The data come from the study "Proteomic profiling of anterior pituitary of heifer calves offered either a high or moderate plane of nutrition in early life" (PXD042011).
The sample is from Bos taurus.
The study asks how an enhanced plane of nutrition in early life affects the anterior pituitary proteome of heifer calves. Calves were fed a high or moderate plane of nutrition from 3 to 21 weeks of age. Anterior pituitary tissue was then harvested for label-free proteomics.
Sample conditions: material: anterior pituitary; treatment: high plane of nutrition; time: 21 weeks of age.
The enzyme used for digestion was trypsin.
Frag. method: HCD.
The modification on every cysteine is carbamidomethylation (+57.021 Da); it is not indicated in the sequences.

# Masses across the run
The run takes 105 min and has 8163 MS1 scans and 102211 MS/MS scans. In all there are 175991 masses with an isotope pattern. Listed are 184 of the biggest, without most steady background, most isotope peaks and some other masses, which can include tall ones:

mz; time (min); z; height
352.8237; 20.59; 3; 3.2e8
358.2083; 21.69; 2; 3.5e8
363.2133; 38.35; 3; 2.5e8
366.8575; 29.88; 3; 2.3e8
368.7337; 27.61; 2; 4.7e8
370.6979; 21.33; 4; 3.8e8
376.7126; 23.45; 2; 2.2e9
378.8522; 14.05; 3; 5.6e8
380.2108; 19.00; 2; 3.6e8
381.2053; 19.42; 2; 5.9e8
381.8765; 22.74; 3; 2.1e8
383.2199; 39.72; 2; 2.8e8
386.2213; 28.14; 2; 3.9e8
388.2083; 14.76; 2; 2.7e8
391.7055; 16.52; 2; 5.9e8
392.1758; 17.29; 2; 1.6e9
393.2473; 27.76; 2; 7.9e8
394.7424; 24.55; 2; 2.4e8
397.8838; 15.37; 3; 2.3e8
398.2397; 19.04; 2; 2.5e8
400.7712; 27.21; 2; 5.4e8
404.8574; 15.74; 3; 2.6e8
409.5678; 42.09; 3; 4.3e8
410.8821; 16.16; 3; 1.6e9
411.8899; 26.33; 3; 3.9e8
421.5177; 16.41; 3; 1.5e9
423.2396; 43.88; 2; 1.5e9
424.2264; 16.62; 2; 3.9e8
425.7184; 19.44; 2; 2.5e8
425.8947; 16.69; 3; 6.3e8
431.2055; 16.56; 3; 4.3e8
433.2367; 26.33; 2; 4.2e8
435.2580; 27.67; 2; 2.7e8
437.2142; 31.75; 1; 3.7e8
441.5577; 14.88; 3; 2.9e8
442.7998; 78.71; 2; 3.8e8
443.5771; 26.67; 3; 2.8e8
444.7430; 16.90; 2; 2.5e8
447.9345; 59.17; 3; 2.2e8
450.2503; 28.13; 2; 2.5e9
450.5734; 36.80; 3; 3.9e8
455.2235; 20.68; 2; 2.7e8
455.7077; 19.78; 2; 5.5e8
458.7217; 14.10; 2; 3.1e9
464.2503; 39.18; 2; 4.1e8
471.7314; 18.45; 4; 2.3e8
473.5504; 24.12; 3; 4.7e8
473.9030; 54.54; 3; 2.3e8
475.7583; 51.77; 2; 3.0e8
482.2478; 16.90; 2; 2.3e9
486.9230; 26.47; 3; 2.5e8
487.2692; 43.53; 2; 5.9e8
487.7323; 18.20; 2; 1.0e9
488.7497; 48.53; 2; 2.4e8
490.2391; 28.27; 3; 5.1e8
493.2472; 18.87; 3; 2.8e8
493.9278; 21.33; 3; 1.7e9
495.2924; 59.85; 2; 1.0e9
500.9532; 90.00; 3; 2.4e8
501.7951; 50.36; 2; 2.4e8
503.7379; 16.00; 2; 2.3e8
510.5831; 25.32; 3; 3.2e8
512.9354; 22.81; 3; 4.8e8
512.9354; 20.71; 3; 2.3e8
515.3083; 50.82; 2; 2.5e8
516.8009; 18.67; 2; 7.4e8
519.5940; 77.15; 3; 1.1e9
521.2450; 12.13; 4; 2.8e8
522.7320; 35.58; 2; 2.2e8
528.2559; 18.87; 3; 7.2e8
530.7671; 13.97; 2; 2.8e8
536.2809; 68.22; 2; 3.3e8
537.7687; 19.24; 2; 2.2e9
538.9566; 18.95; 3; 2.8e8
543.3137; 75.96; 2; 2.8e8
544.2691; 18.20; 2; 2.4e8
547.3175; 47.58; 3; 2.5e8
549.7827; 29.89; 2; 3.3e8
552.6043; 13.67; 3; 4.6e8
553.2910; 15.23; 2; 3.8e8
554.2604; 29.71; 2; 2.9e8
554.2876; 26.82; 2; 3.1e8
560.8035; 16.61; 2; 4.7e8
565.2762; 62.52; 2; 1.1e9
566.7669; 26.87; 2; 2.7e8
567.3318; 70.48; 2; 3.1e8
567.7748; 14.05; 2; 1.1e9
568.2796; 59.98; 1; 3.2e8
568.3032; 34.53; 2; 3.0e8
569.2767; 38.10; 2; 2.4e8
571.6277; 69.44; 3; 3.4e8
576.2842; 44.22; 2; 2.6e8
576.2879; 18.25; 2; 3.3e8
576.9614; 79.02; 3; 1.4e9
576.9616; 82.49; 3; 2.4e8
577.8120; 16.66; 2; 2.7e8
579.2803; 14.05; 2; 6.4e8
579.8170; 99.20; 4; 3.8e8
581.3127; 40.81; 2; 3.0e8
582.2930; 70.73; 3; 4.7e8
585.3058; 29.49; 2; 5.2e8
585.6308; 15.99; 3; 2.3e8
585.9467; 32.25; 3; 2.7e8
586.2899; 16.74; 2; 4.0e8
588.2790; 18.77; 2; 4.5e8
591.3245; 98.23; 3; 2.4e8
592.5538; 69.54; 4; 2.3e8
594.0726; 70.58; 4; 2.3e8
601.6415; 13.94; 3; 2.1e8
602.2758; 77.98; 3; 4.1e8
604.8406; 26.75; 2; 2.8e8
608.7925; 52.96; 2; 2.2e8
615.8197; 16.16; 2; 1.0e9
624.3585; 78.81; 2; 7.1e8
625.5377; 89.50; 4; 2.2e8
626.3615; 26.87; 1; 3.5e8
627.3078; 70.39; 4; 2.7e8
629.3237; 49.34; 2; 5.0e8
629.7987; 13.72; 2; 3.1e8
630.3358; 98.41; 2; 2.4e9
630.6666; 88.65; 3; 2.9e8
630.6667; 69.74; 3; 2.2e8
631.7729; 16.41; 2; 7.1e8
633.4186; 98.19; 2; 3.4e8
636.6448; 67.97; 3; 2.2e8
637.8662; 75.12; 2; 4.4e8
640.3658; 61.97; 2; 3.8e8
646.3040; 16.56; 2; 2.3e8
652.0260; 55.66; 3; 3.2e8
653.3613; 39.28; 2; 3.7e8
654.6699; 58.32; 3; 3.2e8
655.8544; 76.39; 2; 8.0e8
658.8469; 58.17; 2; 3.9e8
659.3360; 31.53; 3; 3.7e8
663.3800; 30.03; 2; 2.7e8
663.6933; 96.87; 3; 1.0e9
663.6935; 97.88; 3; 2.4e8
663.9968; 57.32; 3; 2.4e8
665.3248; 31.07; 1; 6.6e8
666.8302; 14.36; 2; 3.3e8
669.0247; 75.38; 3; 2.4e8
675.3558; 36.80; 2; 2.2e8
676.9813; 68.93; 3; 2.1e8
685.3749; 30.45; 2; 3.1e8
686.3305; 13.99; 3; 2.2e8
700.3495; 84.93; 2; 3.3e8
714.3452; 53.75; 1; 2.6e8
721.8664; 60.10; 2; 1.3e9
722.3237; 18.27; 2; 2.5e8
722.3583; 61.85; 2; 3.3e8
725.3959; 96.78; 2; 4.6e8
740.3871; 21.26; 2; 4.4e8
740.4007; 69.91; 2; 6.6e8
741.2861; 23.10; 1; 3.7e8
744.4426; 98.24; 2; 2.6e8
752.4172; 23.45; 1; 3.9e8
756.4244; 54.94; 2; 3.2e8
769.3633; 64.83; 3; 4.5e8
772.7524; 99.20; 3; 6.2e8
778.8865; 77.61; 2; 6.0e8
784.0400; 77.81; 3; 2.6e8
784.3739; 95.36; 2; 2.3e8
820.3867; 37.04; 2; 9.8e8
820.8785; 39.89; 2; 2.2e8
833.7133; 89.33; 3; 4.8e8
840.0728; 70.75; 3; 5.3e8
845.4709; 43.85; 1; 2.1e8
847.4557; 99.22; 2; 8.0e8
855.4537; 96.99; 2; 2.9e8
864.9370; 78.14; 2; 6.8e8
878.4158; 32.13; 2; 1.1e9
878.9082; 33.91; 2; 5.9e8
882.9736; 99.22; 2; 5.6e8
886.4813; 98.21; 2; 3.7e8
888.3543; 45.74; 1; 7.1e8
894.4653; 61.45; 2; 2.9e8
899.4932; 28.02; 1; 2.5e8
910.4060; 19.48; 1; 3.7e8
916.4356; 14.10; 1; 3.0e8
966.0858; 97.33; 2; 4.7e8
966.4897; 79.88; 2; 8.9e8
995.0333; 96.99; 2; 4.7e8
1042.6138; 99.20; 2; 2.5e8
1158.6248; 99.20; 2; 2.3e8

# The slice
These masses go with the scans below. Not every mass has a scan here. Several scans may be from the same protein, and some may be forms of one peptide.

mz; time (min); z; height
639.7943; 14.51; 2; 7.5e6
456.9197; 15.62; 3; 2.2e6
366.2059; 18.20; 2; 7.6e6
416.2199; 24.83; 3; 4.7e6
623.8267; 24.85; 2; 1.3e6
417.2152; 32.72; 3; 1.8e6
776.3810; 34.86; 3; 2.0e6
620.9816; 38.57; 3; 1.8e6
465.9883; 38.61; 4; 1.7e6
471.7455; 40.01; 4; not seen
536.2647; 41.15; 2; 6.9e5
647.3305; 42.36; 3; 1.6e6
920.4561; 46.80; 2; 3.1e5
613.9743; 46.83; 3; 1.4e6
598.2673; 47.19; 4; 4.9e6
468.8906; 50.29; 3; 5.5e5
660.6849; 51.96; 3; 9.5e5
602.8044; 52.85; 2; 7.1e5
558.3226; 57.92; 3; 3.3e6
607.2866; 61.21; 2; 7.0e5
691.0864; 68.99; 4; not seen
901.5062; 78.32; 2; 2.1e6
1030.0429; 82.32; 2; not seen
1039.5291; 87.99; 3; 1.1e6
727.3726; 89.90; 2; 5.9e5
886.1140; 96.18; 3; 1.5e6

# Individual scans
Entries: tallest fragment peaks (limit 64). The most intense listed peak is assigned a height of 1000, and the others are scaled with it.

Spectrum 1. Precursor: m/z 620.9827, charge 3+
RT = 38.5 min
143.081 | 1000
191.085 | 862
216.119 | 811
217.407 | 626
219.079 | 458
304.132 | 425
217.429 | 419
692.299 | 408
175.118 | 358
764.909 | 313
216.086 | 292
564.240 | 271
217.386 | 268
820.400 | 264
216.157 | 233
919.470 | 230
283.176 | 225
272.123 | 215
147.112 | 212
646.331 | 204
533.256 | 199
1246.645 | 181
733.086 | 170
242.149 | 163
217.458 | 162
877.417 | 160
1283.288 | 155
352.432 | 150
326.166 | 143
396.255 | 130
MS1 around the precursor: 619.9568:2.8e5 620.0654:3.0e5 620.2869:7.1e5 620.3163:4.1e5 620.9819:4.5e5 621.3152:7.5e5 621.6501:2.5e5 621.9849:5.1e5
Marked peaks: y(1) at 175.118, y(4) at 564.240, y(5) at 692.299, y(6) at 820.400, y(7) at 919.470, y(10) at 1246.645, y(13)++ at 764.909, b(2) at 219.079, a(2) at 191.085, int. PGK at 283.176
Hits:
- SMNPGKLDVVKQEMER	near certain, 99%
Protein: Craniofacial development protein 2 (CFDP2, O02751)

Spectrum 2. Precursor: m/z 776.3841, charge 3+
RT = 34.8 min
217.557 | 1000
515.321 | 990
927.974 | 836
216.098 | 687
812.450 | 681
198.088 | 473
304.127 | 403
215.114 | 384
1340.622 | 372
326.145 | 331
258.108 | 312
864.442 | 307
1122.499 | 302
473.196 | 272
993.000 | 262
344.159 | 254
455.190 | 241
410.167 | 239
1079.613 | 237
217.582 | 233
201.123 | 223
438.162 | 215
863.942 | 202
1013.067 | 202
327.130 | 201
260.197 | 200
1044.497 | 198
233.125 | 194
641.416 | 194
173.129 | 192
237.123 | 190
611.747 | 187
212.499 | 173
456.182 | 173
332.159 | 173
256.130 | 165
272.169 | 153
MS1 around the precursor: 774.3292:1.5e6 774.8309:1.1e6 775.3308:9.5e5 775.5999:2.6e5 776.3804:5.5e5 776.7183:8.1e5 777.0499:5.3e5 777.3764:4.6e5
Marked peaks: y(2) at 260.197, y(5) at 515.321, y(8) at 812.450, y(11) at 1079.613, y(17)++ at 863.942, y(19)++ at 927.974, b(3) at 216.098, b(4) at 344.159, b(5) at 473.196, y(4)-NH3++ at 201.123, b(3)-H2O at 198.088, b(4)-H2O at 326.145, b(4)-NH3 at 327.130, b(5)-H2O at 455.190, int. PGT at 256.130, int. QE at 258.108, y(17)++ isotope at 864.442
Hits:
- AGSQEGASMEGSRPAVPAEPGTLK	very likely, 90%
Protein: HID1 domain containing (HID1, A0AAF6DLN3)

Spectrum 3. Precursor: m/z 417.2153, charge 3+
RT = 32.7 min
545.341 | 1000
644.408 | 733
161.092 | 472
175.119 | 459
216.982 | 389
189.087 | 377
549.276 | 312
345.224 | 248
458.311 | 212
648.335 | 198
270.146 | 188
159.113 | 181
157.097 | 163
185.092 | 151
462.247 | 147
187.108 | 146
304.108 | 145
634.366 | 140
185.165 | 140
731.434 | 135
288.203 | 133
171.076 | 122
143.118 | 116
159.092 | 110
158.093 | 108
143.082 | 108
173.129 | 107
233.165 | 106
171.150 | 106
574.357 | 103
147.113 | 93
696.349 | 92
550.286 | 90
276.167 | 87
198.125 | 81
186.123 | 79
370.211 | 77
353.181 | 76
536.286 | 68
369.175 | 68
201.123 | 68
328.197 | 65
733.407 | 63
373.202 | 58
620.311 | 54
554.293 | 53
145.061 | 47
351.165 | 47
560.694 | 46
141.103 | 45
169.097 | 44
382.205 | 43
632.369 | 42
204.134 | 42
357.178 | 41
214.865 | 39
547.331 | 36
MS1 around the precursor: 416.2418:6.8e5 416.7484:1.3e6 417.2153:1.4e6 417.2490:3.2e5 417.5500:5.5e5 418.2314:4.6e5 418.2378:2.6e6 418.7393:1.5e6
Marked peaks: y(1) at 175.119, y(2) at 276.167, y(3) at 462.247, y(4) at 549.276, y(5) at 696.349, b(2) at 186.123, b(4) at 370.211, b(6) at 554.293, y(1)-NH3 at 158.093, b(2)-NH3 at 169.097, b(4)-NH3 at 353.181, b(6)-H2O at 536.286, imm. W at 159.092
Hits:
- GKPSPSFSWTR	near certain, 99%
Protein: Neuronal cell adhesion molecule (NRCAM, A0A3Q1M3L7)
Likely interfering peptide: TSVSIGLR, charge 2, m/z 416.75; its peaks: b(2) at 189.087, y(2) at 288.203, y(3) at 345.224, y(4) at 458.311, y(5) at 545.341, y(6) at 644.408

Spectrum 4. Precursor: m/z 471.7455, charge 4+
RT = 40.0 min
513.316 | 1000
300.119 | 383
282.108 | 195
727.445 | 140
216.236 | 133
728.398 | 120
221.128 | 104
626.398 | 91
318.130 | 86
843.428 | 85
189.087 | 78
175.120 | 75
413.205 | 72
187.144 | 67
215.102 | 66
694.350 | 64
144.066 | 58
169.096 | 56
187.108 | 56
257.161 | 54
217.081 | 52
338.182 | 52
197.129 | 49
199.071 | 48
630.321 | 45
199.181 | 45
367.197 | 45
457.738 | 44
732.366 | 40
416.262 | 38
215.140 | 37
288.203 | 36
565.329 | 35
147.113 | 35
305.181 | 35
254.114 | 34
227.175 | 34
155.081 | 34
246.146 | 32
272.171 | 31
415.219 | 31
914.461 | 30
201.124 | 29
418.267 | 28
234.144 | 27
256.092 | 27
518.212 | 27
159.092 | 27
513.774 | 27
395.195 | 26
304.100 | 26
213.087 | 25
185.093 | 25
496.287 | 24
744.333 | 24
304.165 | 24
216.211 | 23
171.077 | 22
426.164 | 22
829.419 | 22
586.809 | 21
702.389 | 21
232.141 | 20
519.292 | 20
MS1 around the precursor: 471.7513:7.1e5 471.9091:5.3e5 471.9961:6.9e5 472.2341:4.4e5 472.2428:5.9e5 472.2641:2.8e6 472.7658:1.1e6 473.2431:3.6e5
Marked peaks: y(1) at 175.120, y(2) at 272.171, y(6) at 702.389, y(8) at 914.461, y(8)++ at 457.738, a(2) at 201.124
Hits:
- IDSFHVTGLPDNSTKPR	very likely, 90%
Protein: Vacuolar protein sorting 13 homolog A (VPS13A, F1MM35)
Likely interfering peptide: VDYFIASK, charge 2, m/z 471.75; its peaks: y(1) at 147.113, b(2) at 215.102, y(2) at 234.144, y(3) at 305.181, y(4) at 418.267, y(6) at 728.398, y(7) at 843.428

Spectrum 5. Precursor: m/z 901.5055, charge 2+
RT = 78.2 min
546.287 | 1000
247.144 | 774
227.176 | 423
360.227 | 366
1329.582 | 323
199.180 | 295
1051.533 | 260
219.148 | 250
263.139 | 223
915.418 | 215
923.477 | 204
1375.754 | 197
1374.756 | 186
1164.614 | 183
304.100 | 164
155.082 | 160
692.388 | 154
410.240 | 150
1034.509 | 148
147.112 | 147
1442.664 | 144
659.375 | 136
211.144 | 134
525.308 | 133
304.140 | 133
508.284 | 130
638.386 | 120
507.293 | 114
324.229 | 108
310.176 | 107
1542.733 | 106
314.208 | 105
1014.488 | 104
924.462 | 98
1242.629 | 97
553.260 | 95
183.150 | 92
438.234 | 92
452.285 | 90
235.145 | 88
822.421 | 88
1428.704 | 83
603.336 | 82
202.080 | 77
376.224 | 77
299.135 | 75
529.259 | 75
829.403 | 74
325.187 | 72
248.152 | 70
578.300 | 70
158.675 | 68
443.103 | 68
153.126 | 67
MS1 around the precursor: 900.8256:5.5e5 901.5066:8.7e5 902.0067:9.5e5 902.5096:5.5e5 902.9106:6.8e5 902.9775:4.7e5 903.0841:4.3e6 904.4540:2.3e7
Marked peaks: y(1) at 147.112, y(5) at 546.287, y(6) at 659.375, y(7) at 822.421, y(8) at 923.477, y(9) at 1051.533, y(10) at 1164.614, y(12) at 1374.756, b(2) at 227.176, b(3) at 314.208, b(5) at 525.308, b(6) at 638.386, y(5)-NH3 at 529.259, y(9)-NH3 at 1034.509, b(4)-H2O at 410.240, b(5)-H2O at 507.293, b(5)-NH3 at 508.284, a(2) at 199.180, int. PL-CO at 183.150, int. SN at 202.080, int. PL at 211.144, int. SNP at 299.135, int. PLL at 324.229, int. NPL at 325.187, int. PLLQ at 452.285, y(12) isotope at 1375.754
Hits:
- LLSNPLLQTYLPNSTK	near certain, 99%
Protein: HID1 domain containing (HID1, A0AAF6DLN3)

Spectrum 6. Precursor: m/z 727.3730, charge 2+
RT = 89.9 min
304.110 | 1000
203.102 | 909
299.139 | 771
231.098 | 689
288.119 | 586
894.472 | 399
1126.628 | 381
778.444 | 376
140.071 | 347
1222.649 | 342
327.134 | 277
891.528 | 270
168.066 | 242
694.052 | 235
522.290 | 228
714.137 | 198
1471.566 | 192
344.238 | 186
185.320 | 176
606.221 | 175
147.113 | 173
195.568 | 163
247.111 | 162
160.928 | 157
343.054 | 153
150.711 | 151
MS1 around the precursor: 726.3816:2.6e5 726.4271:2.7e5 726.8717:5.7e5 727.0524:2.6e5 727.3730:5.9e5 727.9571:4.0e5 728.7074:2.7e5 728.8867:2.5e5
Marked peaks: y(1) at 147.113, y(4) at 522.290, y(7) at 894.472, y(11) at 1222.649, b(2) at 231.098, b(3) at 288.119, a(2) at 203.102
Hits:
- TEGASLSWVDFIK selected as M+1	very likely, 85%
Protein: Signal transducer and activator of transcription (STAT2, E1B8Z4)

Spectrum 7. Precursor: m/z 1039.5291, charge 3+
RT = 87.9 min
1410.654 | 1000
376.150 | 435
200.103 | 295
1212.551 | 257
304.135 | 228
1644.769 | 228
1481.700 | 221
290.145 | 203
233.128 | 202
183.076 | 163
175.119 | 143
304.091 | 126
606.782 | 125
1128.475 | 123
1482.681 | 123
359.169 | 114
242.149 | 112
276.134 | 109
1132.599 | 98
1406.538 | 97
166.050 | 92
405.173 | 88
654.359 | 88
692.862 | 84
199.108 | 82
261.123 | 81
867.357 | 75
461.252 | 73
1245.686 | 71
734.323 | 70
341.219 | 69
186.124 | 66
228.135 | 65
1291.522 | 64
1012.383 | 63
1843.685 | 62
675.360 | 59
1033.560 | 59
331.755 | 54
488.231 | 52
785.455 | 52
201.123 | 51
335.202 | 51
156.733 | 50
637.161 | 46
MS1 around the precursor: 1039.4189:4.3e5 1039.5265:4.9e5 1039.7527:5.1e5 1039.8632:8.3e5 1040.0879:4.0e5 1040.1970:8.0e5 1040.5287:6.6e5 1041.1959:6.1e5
Marked peaks: y(1) at 175.119, y(10) at 1212.551, y(10)++ at 606.782, y(12) at 1410.654, y(13) at 1481.700, y(14) at 1644.769, b(2) at 276.134, b(4) at 461.252, b(9) at 1033.560, b(10) at 1132.599, b(11) at 1245.686, int. VIQ at 341.219, int. PFN at 359.169
Hits:
- FQGKPFNLTVIQVYAPTPYAEEGEVYR	very likely, 90%
Protein: Craniofacial development protein 2 (CFDP2, O02751)

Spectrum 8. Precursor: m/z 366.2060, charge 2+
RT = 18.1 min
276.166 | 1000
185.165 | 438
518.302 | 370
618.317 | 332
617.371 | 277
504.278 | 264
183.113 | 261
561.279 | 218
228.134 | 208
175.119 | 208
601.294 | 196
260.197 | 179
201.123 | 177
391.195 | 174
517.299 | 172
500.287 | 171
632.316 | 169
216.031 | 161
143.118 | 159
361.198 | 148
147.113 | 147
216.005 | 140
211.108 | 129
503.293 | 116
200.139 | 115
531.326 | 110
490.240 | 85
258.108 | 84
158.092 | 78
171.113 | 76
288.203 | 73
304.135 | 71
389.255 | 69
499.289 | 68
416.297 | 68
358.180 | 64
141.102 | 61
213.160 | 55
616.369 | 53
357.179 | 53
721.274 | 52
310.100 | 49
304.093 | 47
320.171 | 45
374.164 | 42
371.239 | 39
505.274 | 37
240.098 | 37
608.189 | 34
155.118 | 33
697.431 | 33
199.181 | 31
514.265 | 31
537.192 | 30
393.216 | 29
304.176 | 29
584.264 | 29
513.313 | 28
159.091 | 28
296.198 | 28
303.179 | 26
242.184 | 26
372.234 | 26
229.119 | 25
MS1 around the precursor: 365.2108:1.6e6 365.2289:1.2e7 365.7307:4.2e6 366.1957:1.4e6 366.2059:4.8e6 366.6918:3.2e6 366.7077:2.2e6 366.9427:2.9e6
Marked peaks: y(1) at 175.119, y(2) at 276.166, y(3) at 391.195, y(4) at 504.278, y(6) at 618.317, b(2) at 171.113, b(3) at 228.134, y(1)-NH3 at 158.092, y(3)-NH3 at 374.164, y(6)-NH3 at 601.294, a(2) at 143.118, a(3) at 200.139
Hits:
- LGGLDTR	very likely, 85%

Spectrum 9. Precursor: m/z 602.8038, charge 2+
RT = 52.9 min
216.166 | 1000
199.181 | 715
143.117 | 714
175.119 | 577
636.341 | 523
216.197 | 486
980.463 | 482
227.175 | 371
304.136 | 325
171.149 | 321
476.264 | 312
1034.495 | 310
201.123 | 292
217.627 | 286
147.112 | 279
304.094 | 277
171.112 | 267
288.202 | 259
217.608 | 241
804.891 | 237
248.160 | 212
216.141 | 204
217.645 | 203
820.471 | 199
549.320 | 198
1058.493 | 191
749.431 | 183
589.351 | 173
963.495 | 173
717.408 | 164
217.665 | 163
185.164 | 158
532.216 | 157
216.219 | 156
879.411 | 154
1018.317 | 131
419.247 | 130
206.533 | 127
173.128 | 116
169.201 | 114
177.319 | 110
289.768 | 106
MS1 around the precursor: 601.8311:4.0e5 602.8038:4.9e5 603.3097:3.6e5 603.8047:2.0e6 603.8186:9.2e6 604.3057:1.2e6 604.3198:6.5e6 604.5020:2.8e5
Marked peaks: y(1) at 175.119, y(2) at 288.202, y(3) at 419.247, y(4) at 476.264, y(5) at 589.351, y(6) at 717.408, y(9) at 1034.495, b(2) at 171.112, a(2) at 143.117
Hits:
- GLDSDQLGMLR	near certain, 99%
Protein: Signal transducer and activator of transcription (STAT2, E1B8Z4)

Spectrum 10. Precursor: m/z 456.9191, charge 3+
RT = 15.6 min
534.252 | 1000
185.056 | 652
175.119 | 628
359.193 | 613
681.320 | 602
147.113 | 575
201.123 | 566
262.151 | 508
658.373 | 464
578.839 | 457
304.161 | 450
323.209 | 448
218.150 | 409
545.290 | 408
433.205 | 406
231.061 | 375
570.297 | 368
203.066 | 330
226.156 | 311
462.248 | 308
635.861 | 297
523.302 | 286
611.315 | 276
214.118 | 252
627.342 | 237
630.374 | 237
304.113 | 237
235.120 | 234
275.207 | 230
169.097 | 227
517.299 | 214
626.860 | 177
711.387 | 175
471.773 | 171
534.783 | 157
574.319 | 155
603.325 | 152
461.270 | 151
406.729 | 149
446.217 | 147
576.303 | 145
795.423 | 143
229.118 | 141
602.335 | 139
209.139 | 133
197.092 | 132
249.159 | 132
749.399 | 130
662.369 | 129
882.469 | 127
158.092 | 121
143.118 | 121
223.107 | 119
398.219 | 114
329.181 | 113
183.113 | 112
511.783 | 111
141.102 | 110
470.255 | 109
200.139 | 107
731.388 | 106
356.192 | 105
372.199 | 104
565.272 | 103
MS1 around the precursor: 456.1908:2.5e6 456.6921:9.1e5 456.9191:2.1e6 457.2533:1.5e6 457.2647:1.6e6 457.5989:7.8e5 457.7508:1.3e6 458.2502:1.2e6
Marked peaks: y(1) at 147.113, y(2) at 218.150, y(5) at 574.319, y(6)++ at 356.192, b(3)++ at 158.092, b(4) at 446.217, b(5) at 545.290, b(6) at 658.373, b(7) at 795.423, b(7)++ at 398.219, b(8)++ at 462.248, b(9)++ at 511.783, b(10)++ at 576.303, y(2)-H2O at 200.139, y(2)-NH3 at 201.123, y(3)-H2O at 329.181, a(6) at 630.374
Hits:
- RTGMVIHQVEAK	near certain, 99%
Protein: Spindlin 1 (SPIN1, A0A3Q1LH29)

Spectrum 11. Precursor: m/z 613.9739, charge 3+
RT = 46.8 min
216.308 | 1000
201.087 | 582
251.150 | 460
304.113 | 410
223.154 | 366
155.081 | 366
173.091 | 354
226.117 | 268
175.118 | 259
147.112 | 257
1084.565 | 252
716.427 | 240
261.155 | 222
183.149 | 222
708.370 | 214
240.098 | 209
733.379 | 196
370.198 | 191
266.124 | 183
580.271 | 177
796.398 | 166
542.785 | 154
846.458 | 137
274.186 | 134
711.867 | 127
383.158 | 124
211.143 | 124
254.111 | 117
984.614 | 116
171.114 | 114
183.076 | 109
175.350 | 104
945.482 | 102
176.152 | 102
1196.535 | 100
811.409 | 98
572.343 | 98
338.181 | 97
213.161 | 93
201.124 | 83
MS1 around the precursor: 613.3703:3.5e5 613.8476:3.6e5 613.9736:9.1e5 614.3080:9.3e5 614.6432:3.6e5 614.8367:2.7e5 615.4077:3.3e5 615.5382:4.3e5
Marked peaks: y(1) at 147.112, y(2) at 261.155, y(6) at 733.379, y(7) at 846.458, y(9) at 1084.565, y(9)++ at 542.785, b(2) at 201.087, y(12)-NH3++ at 711.867, y(14)-H2O++ at 811.409, b(2)-H2O at 183.076, b(3)-H2O at 254.111, b(4)-H2O at 383.158, a(2) at 173.091, int. VTH at 338.181
Hits:
- EAAEQQVTHLTEELNK	very likely, 90%
Protein: Early endosome antigen 1 (EEA1, A0AAA9T7M1)

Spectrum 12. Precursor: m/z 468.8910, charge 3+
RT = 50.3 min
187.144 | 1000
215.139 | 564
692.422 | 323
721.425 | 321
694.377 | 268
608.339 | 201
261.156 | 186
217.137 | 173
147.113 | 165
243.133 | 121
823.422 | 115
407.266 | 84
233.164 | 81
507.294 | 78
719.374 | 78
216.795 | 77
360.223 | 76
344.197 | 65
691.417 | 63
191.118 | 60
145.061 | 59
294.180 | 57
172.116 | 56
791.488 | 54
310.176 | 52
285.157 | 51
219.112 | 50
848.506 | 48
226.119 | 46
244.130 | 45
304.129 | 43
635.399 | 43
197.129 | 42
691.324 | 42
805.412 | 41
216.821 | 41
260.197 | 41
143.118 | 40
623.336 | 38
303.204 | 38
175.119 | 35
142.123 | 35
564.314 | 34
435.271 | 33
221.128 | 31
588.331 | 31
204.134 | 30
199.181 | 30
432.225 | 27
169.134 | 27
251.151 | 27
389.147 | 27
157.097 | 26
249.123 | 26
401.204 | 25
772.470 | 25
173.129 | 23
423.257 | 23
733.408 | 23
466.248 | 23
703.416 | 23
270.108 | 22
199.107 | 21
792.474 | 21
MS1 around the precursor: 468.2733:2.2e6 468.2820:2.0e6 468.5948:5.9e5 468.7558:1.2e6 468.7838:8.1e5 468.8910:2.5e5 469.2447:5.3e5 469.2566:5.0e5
Marked peaks: y(1) at 175.119, y(3) at 435.271, y(4) at 564.314, b(2) at 251.151, b(4) at 466.248
Hits:
- HLNTEDMEIFR	very likely, 90%
Protein: Signal transducer and activator of transcription (STAT2, E1B8Z4)

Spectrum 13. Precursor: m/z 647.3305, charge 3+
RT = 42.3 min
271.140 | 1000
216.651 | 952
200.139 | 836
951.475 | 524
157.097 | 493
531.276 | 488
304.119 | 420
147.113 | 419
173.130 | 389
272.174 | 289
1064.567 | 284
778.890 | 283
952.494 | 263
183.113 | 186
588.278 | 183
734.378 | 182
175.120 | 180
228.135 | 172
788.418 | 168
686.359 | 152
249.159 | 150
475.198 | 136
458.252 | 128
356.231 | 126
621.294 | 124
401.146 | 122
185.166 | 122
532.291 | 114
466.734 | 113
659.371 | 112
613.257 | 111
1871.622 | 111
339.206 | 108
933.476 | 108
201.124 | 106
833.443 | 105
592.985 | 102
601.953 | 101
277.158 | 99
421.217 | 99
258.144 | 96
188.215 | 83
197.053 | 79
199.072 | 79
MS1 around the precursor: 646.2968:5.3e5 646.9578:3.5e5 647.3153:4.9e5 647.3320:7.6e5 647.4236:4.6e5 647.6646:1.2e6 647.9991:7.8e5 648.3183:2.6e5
Marked peaks: y(1) at 147.113, y(5) at 531.276, y(6) at 659.371, y(7) at 788.418, y(8) at 951.475, y(9) at 1064.567, y(15)++ at 778.890, b(2) at 157.097, b(3) at 271.140, y(2)-H2O at 258.144, y(8)-H2O at 933.476, int. IGG at 228.135
Hits:
- GVNIGGAGSYIYEKPSAEK	near certain, 99%
Protein: Cysteine-rich protein 2 (CRIP2, Q0VFX8)

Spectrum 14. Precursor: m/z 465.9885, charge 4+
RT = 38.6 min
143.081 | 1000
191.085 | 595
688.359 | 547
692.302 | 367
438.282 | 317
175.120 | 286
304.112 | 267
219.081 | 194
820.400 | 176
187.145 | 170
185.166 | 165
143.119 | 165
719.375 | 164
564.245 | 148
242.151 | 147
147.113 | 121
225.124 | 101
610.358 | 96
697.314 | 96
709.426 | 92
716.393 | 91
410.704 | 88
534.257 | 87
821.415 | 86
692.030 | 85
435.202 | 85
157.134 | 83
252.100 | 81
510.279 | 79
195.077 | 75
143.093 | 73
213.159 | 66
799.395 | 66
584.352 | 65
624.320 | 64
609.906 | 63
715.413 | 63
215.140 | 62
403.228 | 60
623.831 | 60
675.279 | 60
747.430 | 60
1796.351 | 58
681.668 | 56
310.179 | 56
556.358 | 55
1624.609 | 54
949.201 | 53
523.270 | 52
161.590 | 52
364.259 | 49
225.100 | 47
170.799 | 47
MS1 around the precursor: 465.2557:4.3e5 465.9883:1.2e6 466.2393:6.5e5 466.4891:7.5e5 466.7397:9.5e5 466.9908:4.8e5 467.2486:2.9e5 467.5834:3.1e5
Same neutral mass as scan 1, in a different charge state and at about the same time. Recurring here: scan 1's b(2), y(1), y(4), y(5) and y(6).
Marked peaks: y(1) at 175.120, y(3) at 435.202, y(4) at 564.245, y(5) at 692.302, y(6) at 820.400, y(6)++ at 410.704, y(10)++ at 623.831, y(12)++ at 716.393, y(13)+++ at 510.279, b(2) at 219.081, y(5)-NH3 at 675.279, a(2) at 191.085, int. PGKLDV at 610.358
Hits:
- SMNPGKLDVVKQEMER	near certain, 99%
Protein: Craniofacial development protein 2 (CFDP2, O02751)

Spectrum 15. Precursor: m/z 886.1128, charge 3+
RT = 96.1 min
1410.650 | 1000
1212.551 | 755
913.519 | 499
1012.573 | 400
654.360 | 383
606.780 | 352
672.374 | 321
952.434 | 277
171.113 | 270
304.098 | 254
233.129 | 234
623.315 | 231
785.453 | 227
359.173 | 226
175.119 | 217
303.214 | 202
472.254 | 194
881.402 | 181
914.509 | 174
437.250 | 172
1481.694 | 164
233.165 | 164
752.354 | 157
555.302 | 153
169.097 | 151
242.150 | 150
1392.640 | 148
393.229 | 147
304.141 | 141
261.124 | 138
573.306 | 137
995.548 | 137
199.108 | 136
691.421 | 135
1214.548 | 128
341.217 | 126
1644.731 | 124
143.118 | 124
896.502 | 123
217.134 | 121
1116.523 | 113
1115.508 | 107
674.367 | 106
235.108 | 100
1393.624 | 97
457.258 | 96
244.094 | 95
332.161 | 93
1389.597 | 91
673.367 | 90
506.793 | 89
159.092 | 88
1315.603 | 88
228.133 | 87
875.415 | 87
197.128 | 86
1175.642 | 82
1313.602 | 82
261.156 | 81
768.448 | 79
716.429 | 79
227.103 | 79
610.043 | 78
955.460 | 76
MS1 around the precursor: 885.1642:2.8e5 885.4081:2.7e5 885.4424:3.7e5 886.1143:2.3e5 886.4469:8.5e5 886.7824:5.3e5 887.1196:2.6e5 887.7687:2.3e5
Against scan 7, this peptide measures about 460.25 Da lighter. Shared peaks include that scan's y(1), y(10), y(10)++, y(12) and y(13). Shifted by that mass: scan 7's b(9) to 573.306 (b(5) here), b(11) to 785.453 (b(7) here).
Marked peaks: y(1) at 175.119, y(3) at 437.250, y(5) at 623.315, y(6) at 752.354, y(7) at 881.402, y(8) at 952.434, y(9) at 1115.508, y(10) at 1212.551, y(10)++ at 606.780, y(11) at 1313.602, y(12) at 1410.650, y(13) at 1481.694, y(14) at 1644.731, b(3) at 359.173, b(4) at 472.254, b(5) at 573.306, b(6) at 672.374, b(7) at 785.453, b(8) at 913.519, b(9) at 1012.573, b(10) at 1175.642, y(12)-H2O at 1392.640, y(12)-NH3 at 1393.624, b(5)-H2O at 555.302, b(6)-H2O at 654.360, b(8)-NH3 at 896.502, b(9)-NH3 at 995.548, a(2) at 217.134, int. AP at 169.097, int. PT-CO at 171.113, int. PT at 199.108, int. NL at 228.133, int. PY-CO at 233.129, int. YA at 235.108, int. IQ at 242.150, int. PY at 261.124, int. YAP at 332.161, int. VIQ at 341.217
Hits:
- PFNLTVIQVYAPTPYAEEGEVYR	near certain, 99%
Protein: Craniofacial development protein 2 (CFDP2, O02751)

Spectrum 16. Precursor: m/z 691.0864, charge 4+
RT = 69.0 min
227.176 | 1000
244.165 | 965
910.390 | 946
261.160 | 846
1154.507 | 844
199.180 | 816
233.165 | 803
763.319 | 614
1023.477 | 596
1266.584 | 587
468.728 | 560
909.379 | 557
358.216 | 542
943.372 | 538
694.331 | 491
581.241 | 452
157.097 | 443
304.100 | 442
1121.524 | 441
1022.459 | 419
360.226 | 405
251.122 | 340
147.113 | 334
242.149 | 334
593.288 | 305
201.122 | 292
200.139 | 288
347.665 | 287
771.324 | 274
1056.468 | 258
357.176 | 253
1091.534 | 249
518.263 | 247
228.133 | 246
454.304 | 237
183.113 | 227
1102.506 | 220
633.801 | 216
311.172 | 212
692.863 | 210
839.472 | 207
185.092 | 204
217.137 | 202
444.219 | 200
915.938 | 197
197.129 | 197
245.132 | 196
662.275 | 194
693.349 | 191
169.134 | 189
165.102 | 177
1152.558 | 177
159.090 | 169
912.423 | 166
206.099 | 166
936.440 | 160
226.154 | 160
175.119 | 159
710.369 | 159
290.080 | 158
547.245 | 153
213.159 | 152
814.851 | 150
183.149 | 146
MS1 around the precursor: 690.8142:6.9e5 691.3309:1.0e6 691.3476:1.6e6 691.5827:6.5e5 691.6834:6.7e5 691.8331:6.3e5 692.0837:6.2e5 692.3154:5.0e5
Marked peaks: y(1) at 147.113, y(6) at 771.324, y(8) at 943.372, y(9) at 1056.468, y(11) at 1266.584, y(11)++ at 633.801, y(15)++ at 814.851, b(5) at 581.241, b(6) at 694.331, b(6)++ at 347.665
Hits:
- DGRDHIIQVVGSSMPLIGDHQDEDK	very likely, 90%
Protein: Synapsin-1 (SYN1, P17599)

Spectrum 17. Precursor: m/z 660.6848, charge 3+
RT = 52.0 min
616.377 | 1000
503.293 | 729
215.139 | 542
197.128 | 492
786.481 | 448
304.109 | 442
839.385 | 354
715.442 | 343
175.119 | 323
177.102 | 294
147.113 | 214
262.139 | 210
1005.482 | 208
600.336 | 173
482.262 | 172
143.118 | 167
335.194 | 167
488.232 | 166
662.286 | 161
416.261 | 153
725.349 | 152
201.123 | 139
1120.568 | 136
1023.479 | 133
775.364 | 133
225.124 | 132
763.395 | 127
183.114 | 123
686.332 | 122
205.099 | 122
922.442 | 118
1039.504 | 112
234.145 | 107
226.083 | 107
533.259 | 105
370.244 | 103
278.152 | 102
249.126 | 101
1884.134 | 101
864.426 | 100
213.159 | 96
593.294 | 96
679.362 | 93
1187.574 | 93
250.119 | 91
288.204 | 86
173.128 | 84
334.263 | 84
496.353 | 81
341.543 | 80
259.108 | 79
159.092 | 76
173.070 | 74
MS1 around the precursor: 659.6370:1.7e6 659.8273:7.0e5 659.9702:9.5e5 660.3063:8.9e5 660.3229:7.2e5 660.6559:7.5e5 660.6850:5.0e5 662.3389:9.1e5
Marked peaks: y(1) at 175.119, y(2) at 288.204, y(3) at 416.261, y(4) at 503.293, y(5) at 616.377, y(6) at 715.442, y(7) at 786.481, b(3) at 370.244, b(5) at 600.336, b(6) at 763.395, b(9)++ at 533.259
Hits:
- KLQTEYTNSEAVISQLR	near certain, 99%
Protein: Early endosome antigen 1 (EEA1, A0AAA9T7M1)
Likely interfering peptide: EIENGHIFTVNDQFTSK, charge 3, m/z 660.32; its peaks: y(1) at 147.113, y(2) at 234.145, y(3) at 335.194, y(4) at 482.262, y(6) at 725.349, y(7) at 839.385, y(9) at 1039.504

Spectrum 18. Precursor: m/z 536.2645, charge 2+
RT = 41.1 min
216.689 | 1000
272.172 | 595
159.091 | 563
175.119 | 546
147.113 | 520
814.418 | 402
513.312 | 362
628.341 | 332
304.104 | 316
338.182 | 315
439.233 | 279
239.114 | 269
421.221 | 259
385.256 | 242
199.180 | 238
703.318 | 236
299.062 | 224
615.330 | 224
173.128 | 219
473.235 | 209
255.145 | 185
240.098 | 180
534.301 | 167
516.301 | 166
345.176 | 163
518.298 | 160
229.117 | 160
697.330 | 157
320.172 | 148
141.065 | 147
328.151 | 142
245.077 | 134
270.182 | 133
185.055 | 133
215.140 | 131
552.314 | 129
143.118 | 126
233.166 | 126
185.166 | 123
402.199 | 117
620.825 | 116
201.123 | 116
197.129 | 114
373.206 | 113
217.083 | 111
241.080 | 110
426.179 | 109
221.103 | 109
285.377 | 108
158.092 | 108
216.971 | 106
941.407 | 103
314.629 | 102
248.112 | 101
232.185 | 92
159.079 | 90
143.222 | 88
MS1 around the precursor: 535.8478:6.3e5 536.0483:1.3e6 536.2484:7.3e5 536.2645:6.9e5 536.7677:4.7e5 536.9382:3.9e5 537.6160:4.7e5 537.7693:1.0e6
Marked peaks: y(1) at 175.119, y(2) at 272.172, y(3) at 385.256, y(4) at 513.312, y(5) at 628.341, y(6) at 814.418, y(1)-NH3 at 158.092, y(2)-NH3 at 255.145, b(2)-H2O at 240.098, b(2)-NH3 at 241.080, b(3)-H2O at 426.179, imm. W at 159.091
Hits:
- EQWDQLPR	near certain, 99%
Protein: Ubiquitin conjugation factor E4 (UBE4B, A6QNS2)

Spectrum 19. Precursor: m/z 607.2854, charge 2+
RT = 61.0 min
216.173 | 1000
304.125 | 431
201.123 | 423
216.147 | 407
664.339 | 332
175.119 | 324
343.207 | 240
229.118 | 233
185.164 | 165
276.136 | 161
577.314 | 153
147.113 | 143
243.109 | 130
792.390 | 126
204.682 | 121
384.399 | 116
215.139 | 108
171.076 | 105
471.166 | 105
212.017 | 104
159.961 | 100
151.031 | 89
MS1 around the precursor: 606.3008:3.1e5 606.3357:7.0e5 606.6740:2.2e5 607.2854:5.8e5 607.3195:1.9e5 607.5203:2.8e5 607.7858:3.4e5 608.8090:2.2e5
Marked peaks: y(1) at 175.119, y(3) at 343.207, y(5) at 577.314, y(6) at 664.339, y(7) at 792.390
Hits:
- [-17.0265]-QYFQSSFPAR	near certain, 99%
Protein: 2-iminobutanoate/2-iminopropanoate deaminase (RIDA, Q3T114)

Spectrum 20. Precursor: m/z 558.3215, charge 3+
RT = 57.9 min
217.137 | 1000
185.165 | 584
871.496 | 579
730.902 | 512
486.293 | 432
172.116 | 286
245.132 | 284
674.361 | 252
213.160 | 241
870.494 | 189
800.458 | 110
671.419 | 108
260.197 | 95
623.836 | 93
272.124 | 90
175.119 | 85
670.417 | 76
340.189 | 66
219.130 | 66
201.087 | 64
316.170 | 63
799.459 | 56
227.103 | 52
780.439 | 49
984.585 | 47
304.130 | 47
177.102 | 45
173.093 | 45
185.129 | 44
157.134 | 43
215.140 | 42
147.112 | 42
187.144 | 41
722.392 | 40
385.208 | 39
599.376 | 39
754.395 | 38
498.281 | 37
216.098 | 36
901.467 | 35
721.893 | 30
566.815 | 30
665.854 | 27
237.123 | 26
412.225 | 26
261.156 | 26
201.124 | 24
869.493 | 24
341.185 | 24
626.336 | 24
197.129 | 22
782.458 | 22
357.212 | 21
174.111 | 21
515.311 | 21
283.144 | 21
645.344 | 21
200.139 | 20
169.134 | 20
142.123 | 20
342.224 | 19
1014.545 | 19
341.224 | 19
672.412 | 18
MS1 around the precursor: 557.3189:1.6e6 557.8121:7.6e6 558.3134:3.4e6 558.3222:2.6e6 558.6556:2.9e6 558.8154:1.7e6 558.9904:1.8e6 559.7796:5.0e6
Marked peaks: y(1) at 175.119, y(4) at 515.311, y(9)++ at 566.815, y(10)++ at 623.836, y(11)++ at 674.361, y(12)++ at 730.902, y(13)++ at 780.439, b(2) at 213.160, y(4)-NH3 at 498.281, y(5)-NH3 at 626.336, y(6)-NH3 at 754.395, y(7)-NH3 at 901.467, y(8)-NH3 at 1014.545, y(11)-NH3++ at 665.854, y(12)-H2O++ at 721.893, y(12)-NH3++ at 722.392, a(2) at 185.165
Hits:
- LVITNTLFQQPSRR	near certain, 99%
Protein: Craniofacial development protein 2 (CFDP2, O02751)
Likely interfering peptide: MIAEAIPELK, charge 2, m/z 557.81; its peaks: y(1) at 147.112, b(2) at 245.132, y(2) at 260.197, b(3) at 316.170, y(4) at 486.293, y(5) at 599.376, y(6) at 670.417, y(7) at 799.459, y(8) at 870.494

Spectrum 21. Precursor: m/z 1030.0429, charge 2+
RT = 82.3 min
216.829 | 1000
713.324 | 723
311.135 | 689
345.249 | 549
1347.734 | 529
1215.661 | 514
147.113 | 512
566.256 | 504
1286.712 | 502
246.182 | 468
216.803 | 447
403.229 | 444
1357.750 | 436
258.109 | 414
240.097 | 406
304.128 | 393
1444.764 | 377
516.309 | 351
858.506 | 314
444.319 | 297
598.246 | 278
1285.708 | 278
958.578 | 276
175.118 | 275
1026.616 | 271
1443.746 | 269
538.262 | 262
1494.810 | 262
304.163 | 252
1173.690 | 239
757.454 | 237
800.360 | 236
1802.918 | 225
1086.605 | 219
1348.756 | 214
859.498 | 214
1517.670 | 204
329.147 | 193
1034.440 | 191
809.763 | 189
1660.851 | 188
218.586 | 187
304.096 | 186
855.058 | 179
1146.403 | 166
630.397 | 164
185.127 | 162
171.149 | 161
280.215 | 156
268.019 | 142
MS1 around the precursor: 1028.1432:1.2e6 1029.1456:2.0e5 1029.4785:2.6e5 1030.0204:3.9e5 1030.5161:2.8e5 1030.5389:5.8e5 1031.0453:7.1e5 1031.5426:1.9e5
Marked peaks: none
Hits: unidentified
Part of the spectrum fits: EQAADTSAAQEVTQLLVER, charge 2, m/z 1030.02; its peaks: y(1) at 175.118, b(2) at 258.109, y(2) at 304.163, b(3) at 329.147, y(3) at 403.229, y(6) at 757.454, y(7) at 858.506, y(11) at 1285.708

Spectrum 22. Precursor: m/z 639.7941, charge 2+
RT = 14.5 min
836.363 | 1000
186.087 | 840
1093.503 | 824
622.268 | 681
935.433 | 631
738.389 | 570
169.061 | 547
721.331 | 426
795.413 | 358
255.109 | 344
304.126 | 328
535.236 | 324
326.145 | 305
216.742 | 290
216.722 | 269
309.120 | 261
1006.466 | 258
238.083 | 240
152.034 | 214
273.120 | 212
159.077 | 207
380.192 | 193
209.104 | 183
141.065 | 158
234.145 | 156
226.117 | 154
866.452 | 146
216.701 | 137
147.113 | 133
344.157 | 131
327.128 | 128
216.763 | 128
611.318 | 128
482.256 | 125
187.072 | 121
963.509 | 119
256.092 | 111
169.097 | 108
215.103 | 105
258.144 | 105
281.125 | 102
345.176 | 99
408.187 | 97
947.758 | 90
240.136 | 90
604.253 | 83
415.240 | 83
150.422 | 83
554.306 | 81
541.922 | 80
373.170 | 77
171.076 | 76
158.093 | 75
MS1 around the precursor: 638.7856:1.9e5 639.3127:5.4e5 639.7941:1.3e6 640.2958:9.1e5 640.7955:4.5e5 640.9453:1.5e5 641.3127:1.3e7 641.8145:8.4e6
Marked peaks: y(1) at 147.113, y(2) at 234.145, y(5) at 535.236, y(6) at 622.268, y(7) at 721.331, y(8) at 836.363, y(9) at 935.433, y(10) at 1006.466, y(11) at 1093.503, b(2) at 186.087, b(3) at 273.120, b(4) at 344.157, y(3)-H2O at 345.176, y(6)-H2O at 604.253, b(2)-NH3 at 169.061, b(3)-H2O at 255.109, b(3)-NH3 at 256.092, b(4)-H2O at 326.145, b(4)-NH3 at 327.128, a(2) at 158.093, int. SA-H2O at 141.065, int. SA at 159.077, int. VD at 215.103, int. SAV-H2O at 240.136, int. SAV at 258.144, int. SAVD at 373.170
Hits:
- GQSAVDVSGDESK	near certain, 99%
Protein: Craniofacial development protein 2 (CFDP2, O02751)

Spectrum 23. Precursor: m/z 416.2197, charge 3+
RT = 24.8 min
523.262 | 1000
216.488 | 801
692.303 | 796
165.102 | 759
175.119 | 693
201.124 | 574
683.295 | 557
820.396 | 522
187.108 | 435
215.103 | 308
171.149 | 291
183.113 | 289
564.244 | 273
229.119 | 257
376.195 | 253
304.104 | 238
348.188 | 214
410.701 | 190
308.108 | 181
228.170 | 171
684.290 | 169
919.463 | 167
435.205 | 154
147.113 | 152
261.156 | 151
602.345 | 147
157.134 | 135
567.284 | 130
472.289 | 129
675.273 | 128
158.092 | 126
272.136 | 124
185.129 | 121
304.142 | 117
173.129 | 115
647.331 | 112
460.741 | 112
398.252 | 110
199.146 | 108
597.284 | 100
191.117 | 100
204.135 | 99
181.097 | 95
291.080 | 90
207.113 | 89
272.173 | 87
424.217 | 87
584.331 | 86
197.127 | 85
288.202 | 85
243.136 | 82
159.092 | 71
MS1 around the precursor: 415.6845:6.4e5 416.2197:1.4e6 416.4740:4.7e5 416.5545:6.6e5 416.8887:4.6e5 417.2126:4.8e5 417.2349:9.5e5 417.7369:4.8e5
Compared with scan 14, the neutral mass is about 614.29 Da lighter. Shared peaks include scan 14's y(1), y(3), y(4), y(5), y(6) and y(6)++.
Marked peaks: y(1) at 175.119, y(3) at 435.205, y(4) at 564.244, y(5) at 692.303, y(6) at 820.396, y(6)++ at 410.701, y(7) at 919.463, y(9)++ at 567.284, b(2) at 229.119, y(1)-NH3 at 158.092, y(5)-NH3 at 675.273, a(2) at 201.124
Hits:
- LDVVKQEMER	near certain, 99%
Protein: Craniofacial development protein 2 (CFDP2, O02751)

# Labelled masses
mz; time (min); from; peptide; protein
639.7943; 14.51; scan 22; GQSAVDVSGDESK; CFDP2
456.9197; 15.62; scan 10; RTGMVIHQVEAK; SPIN1
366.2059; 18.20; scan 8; LGGLDTR; -
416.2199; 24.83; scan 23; LDVVKQEMER; CFDP2
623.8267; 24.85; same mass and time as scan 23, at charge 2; LDVVKQEMER; CFDP2
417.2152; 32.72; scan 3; GKPSPSFSWTR; NRCAM
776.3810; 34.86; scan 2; AGSQEGASMEGSRPAVPAEPGTLK; HID1
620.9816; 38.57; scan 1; SMNPGKLDVVKQEMER; CFDP2
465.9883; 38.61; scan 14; SMNPGKLDVVKQEMER; CFDP2
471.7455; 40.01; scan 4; IDSFHVTGLPDNSTKPR; VPS13A
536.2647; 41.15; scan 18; EQWDQLPR; UBE4B
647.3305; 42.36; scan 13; GVNIGGAGSYIYEKPSAEK; CRIP2
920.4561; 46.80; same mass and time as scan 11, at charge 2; EAAEQQVTHLTEELNK; EEA1
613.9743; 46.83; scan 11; EAAEQQVTHLTEELNK; EEA1
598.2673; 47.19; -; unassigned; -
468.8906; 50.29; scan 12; HLNTEDMEIFR; STAT2
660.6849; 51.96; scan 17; KLQTEYTNSEAVISQLR; EEA1
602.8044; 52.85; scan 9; GLDSDQLGMLR; STAT2
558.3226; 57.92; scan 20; LVITNTLFQQPSRR; CFDP2
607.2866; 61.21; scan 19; [-17.0265]-QYFQSSFPAR; RIDA
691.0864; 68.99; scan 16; DGRDHIIQVVGSSMPLIGDHQDEDK; SYN1
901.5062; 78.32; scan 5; LLSNPLLQTYLPNSTK; HID1
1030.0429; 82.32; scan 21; unassigned; -
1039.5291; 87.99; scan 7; FQGKPFNLTVIQVYAPTPYAEEGEVYR; CFDP2
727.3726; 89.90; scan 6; TEGASLSWVDFIK selected as M+1; STAT2
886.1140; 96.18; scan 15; PFNLTVIQVYAPTPYAEEGEVYR; CFDP2

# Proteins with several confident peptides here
- Scans 1, 7, 14, 15, 20, 22 and 23: 6 peptides of Craniofacial development protein 2 (CFDP2, O02751). These scans cover residues 223-235, 252-267, 333-359 and 420-433 of its 592 residues.
- Scans 2 and 5: 2 peptides of HID1 domain containing (HID1, A0AAF6DLN3). These scans cover residues 348-363 and 591-614 of its 788 residues.
- Scans 6, 9 and 12: 3 peptides of Signal transducer and activator of transcription (STAT2, E1B8Z4). These scans cover residues 511-521, 531-543 and 803-813 of its 857 residues.
- Scans 11 and 17: 2 peptides of Early endosome antigen 1 (EEA1, A0AAA9T7M1). These scans cover residues 242-257 and 312-328 of its 1466 residues.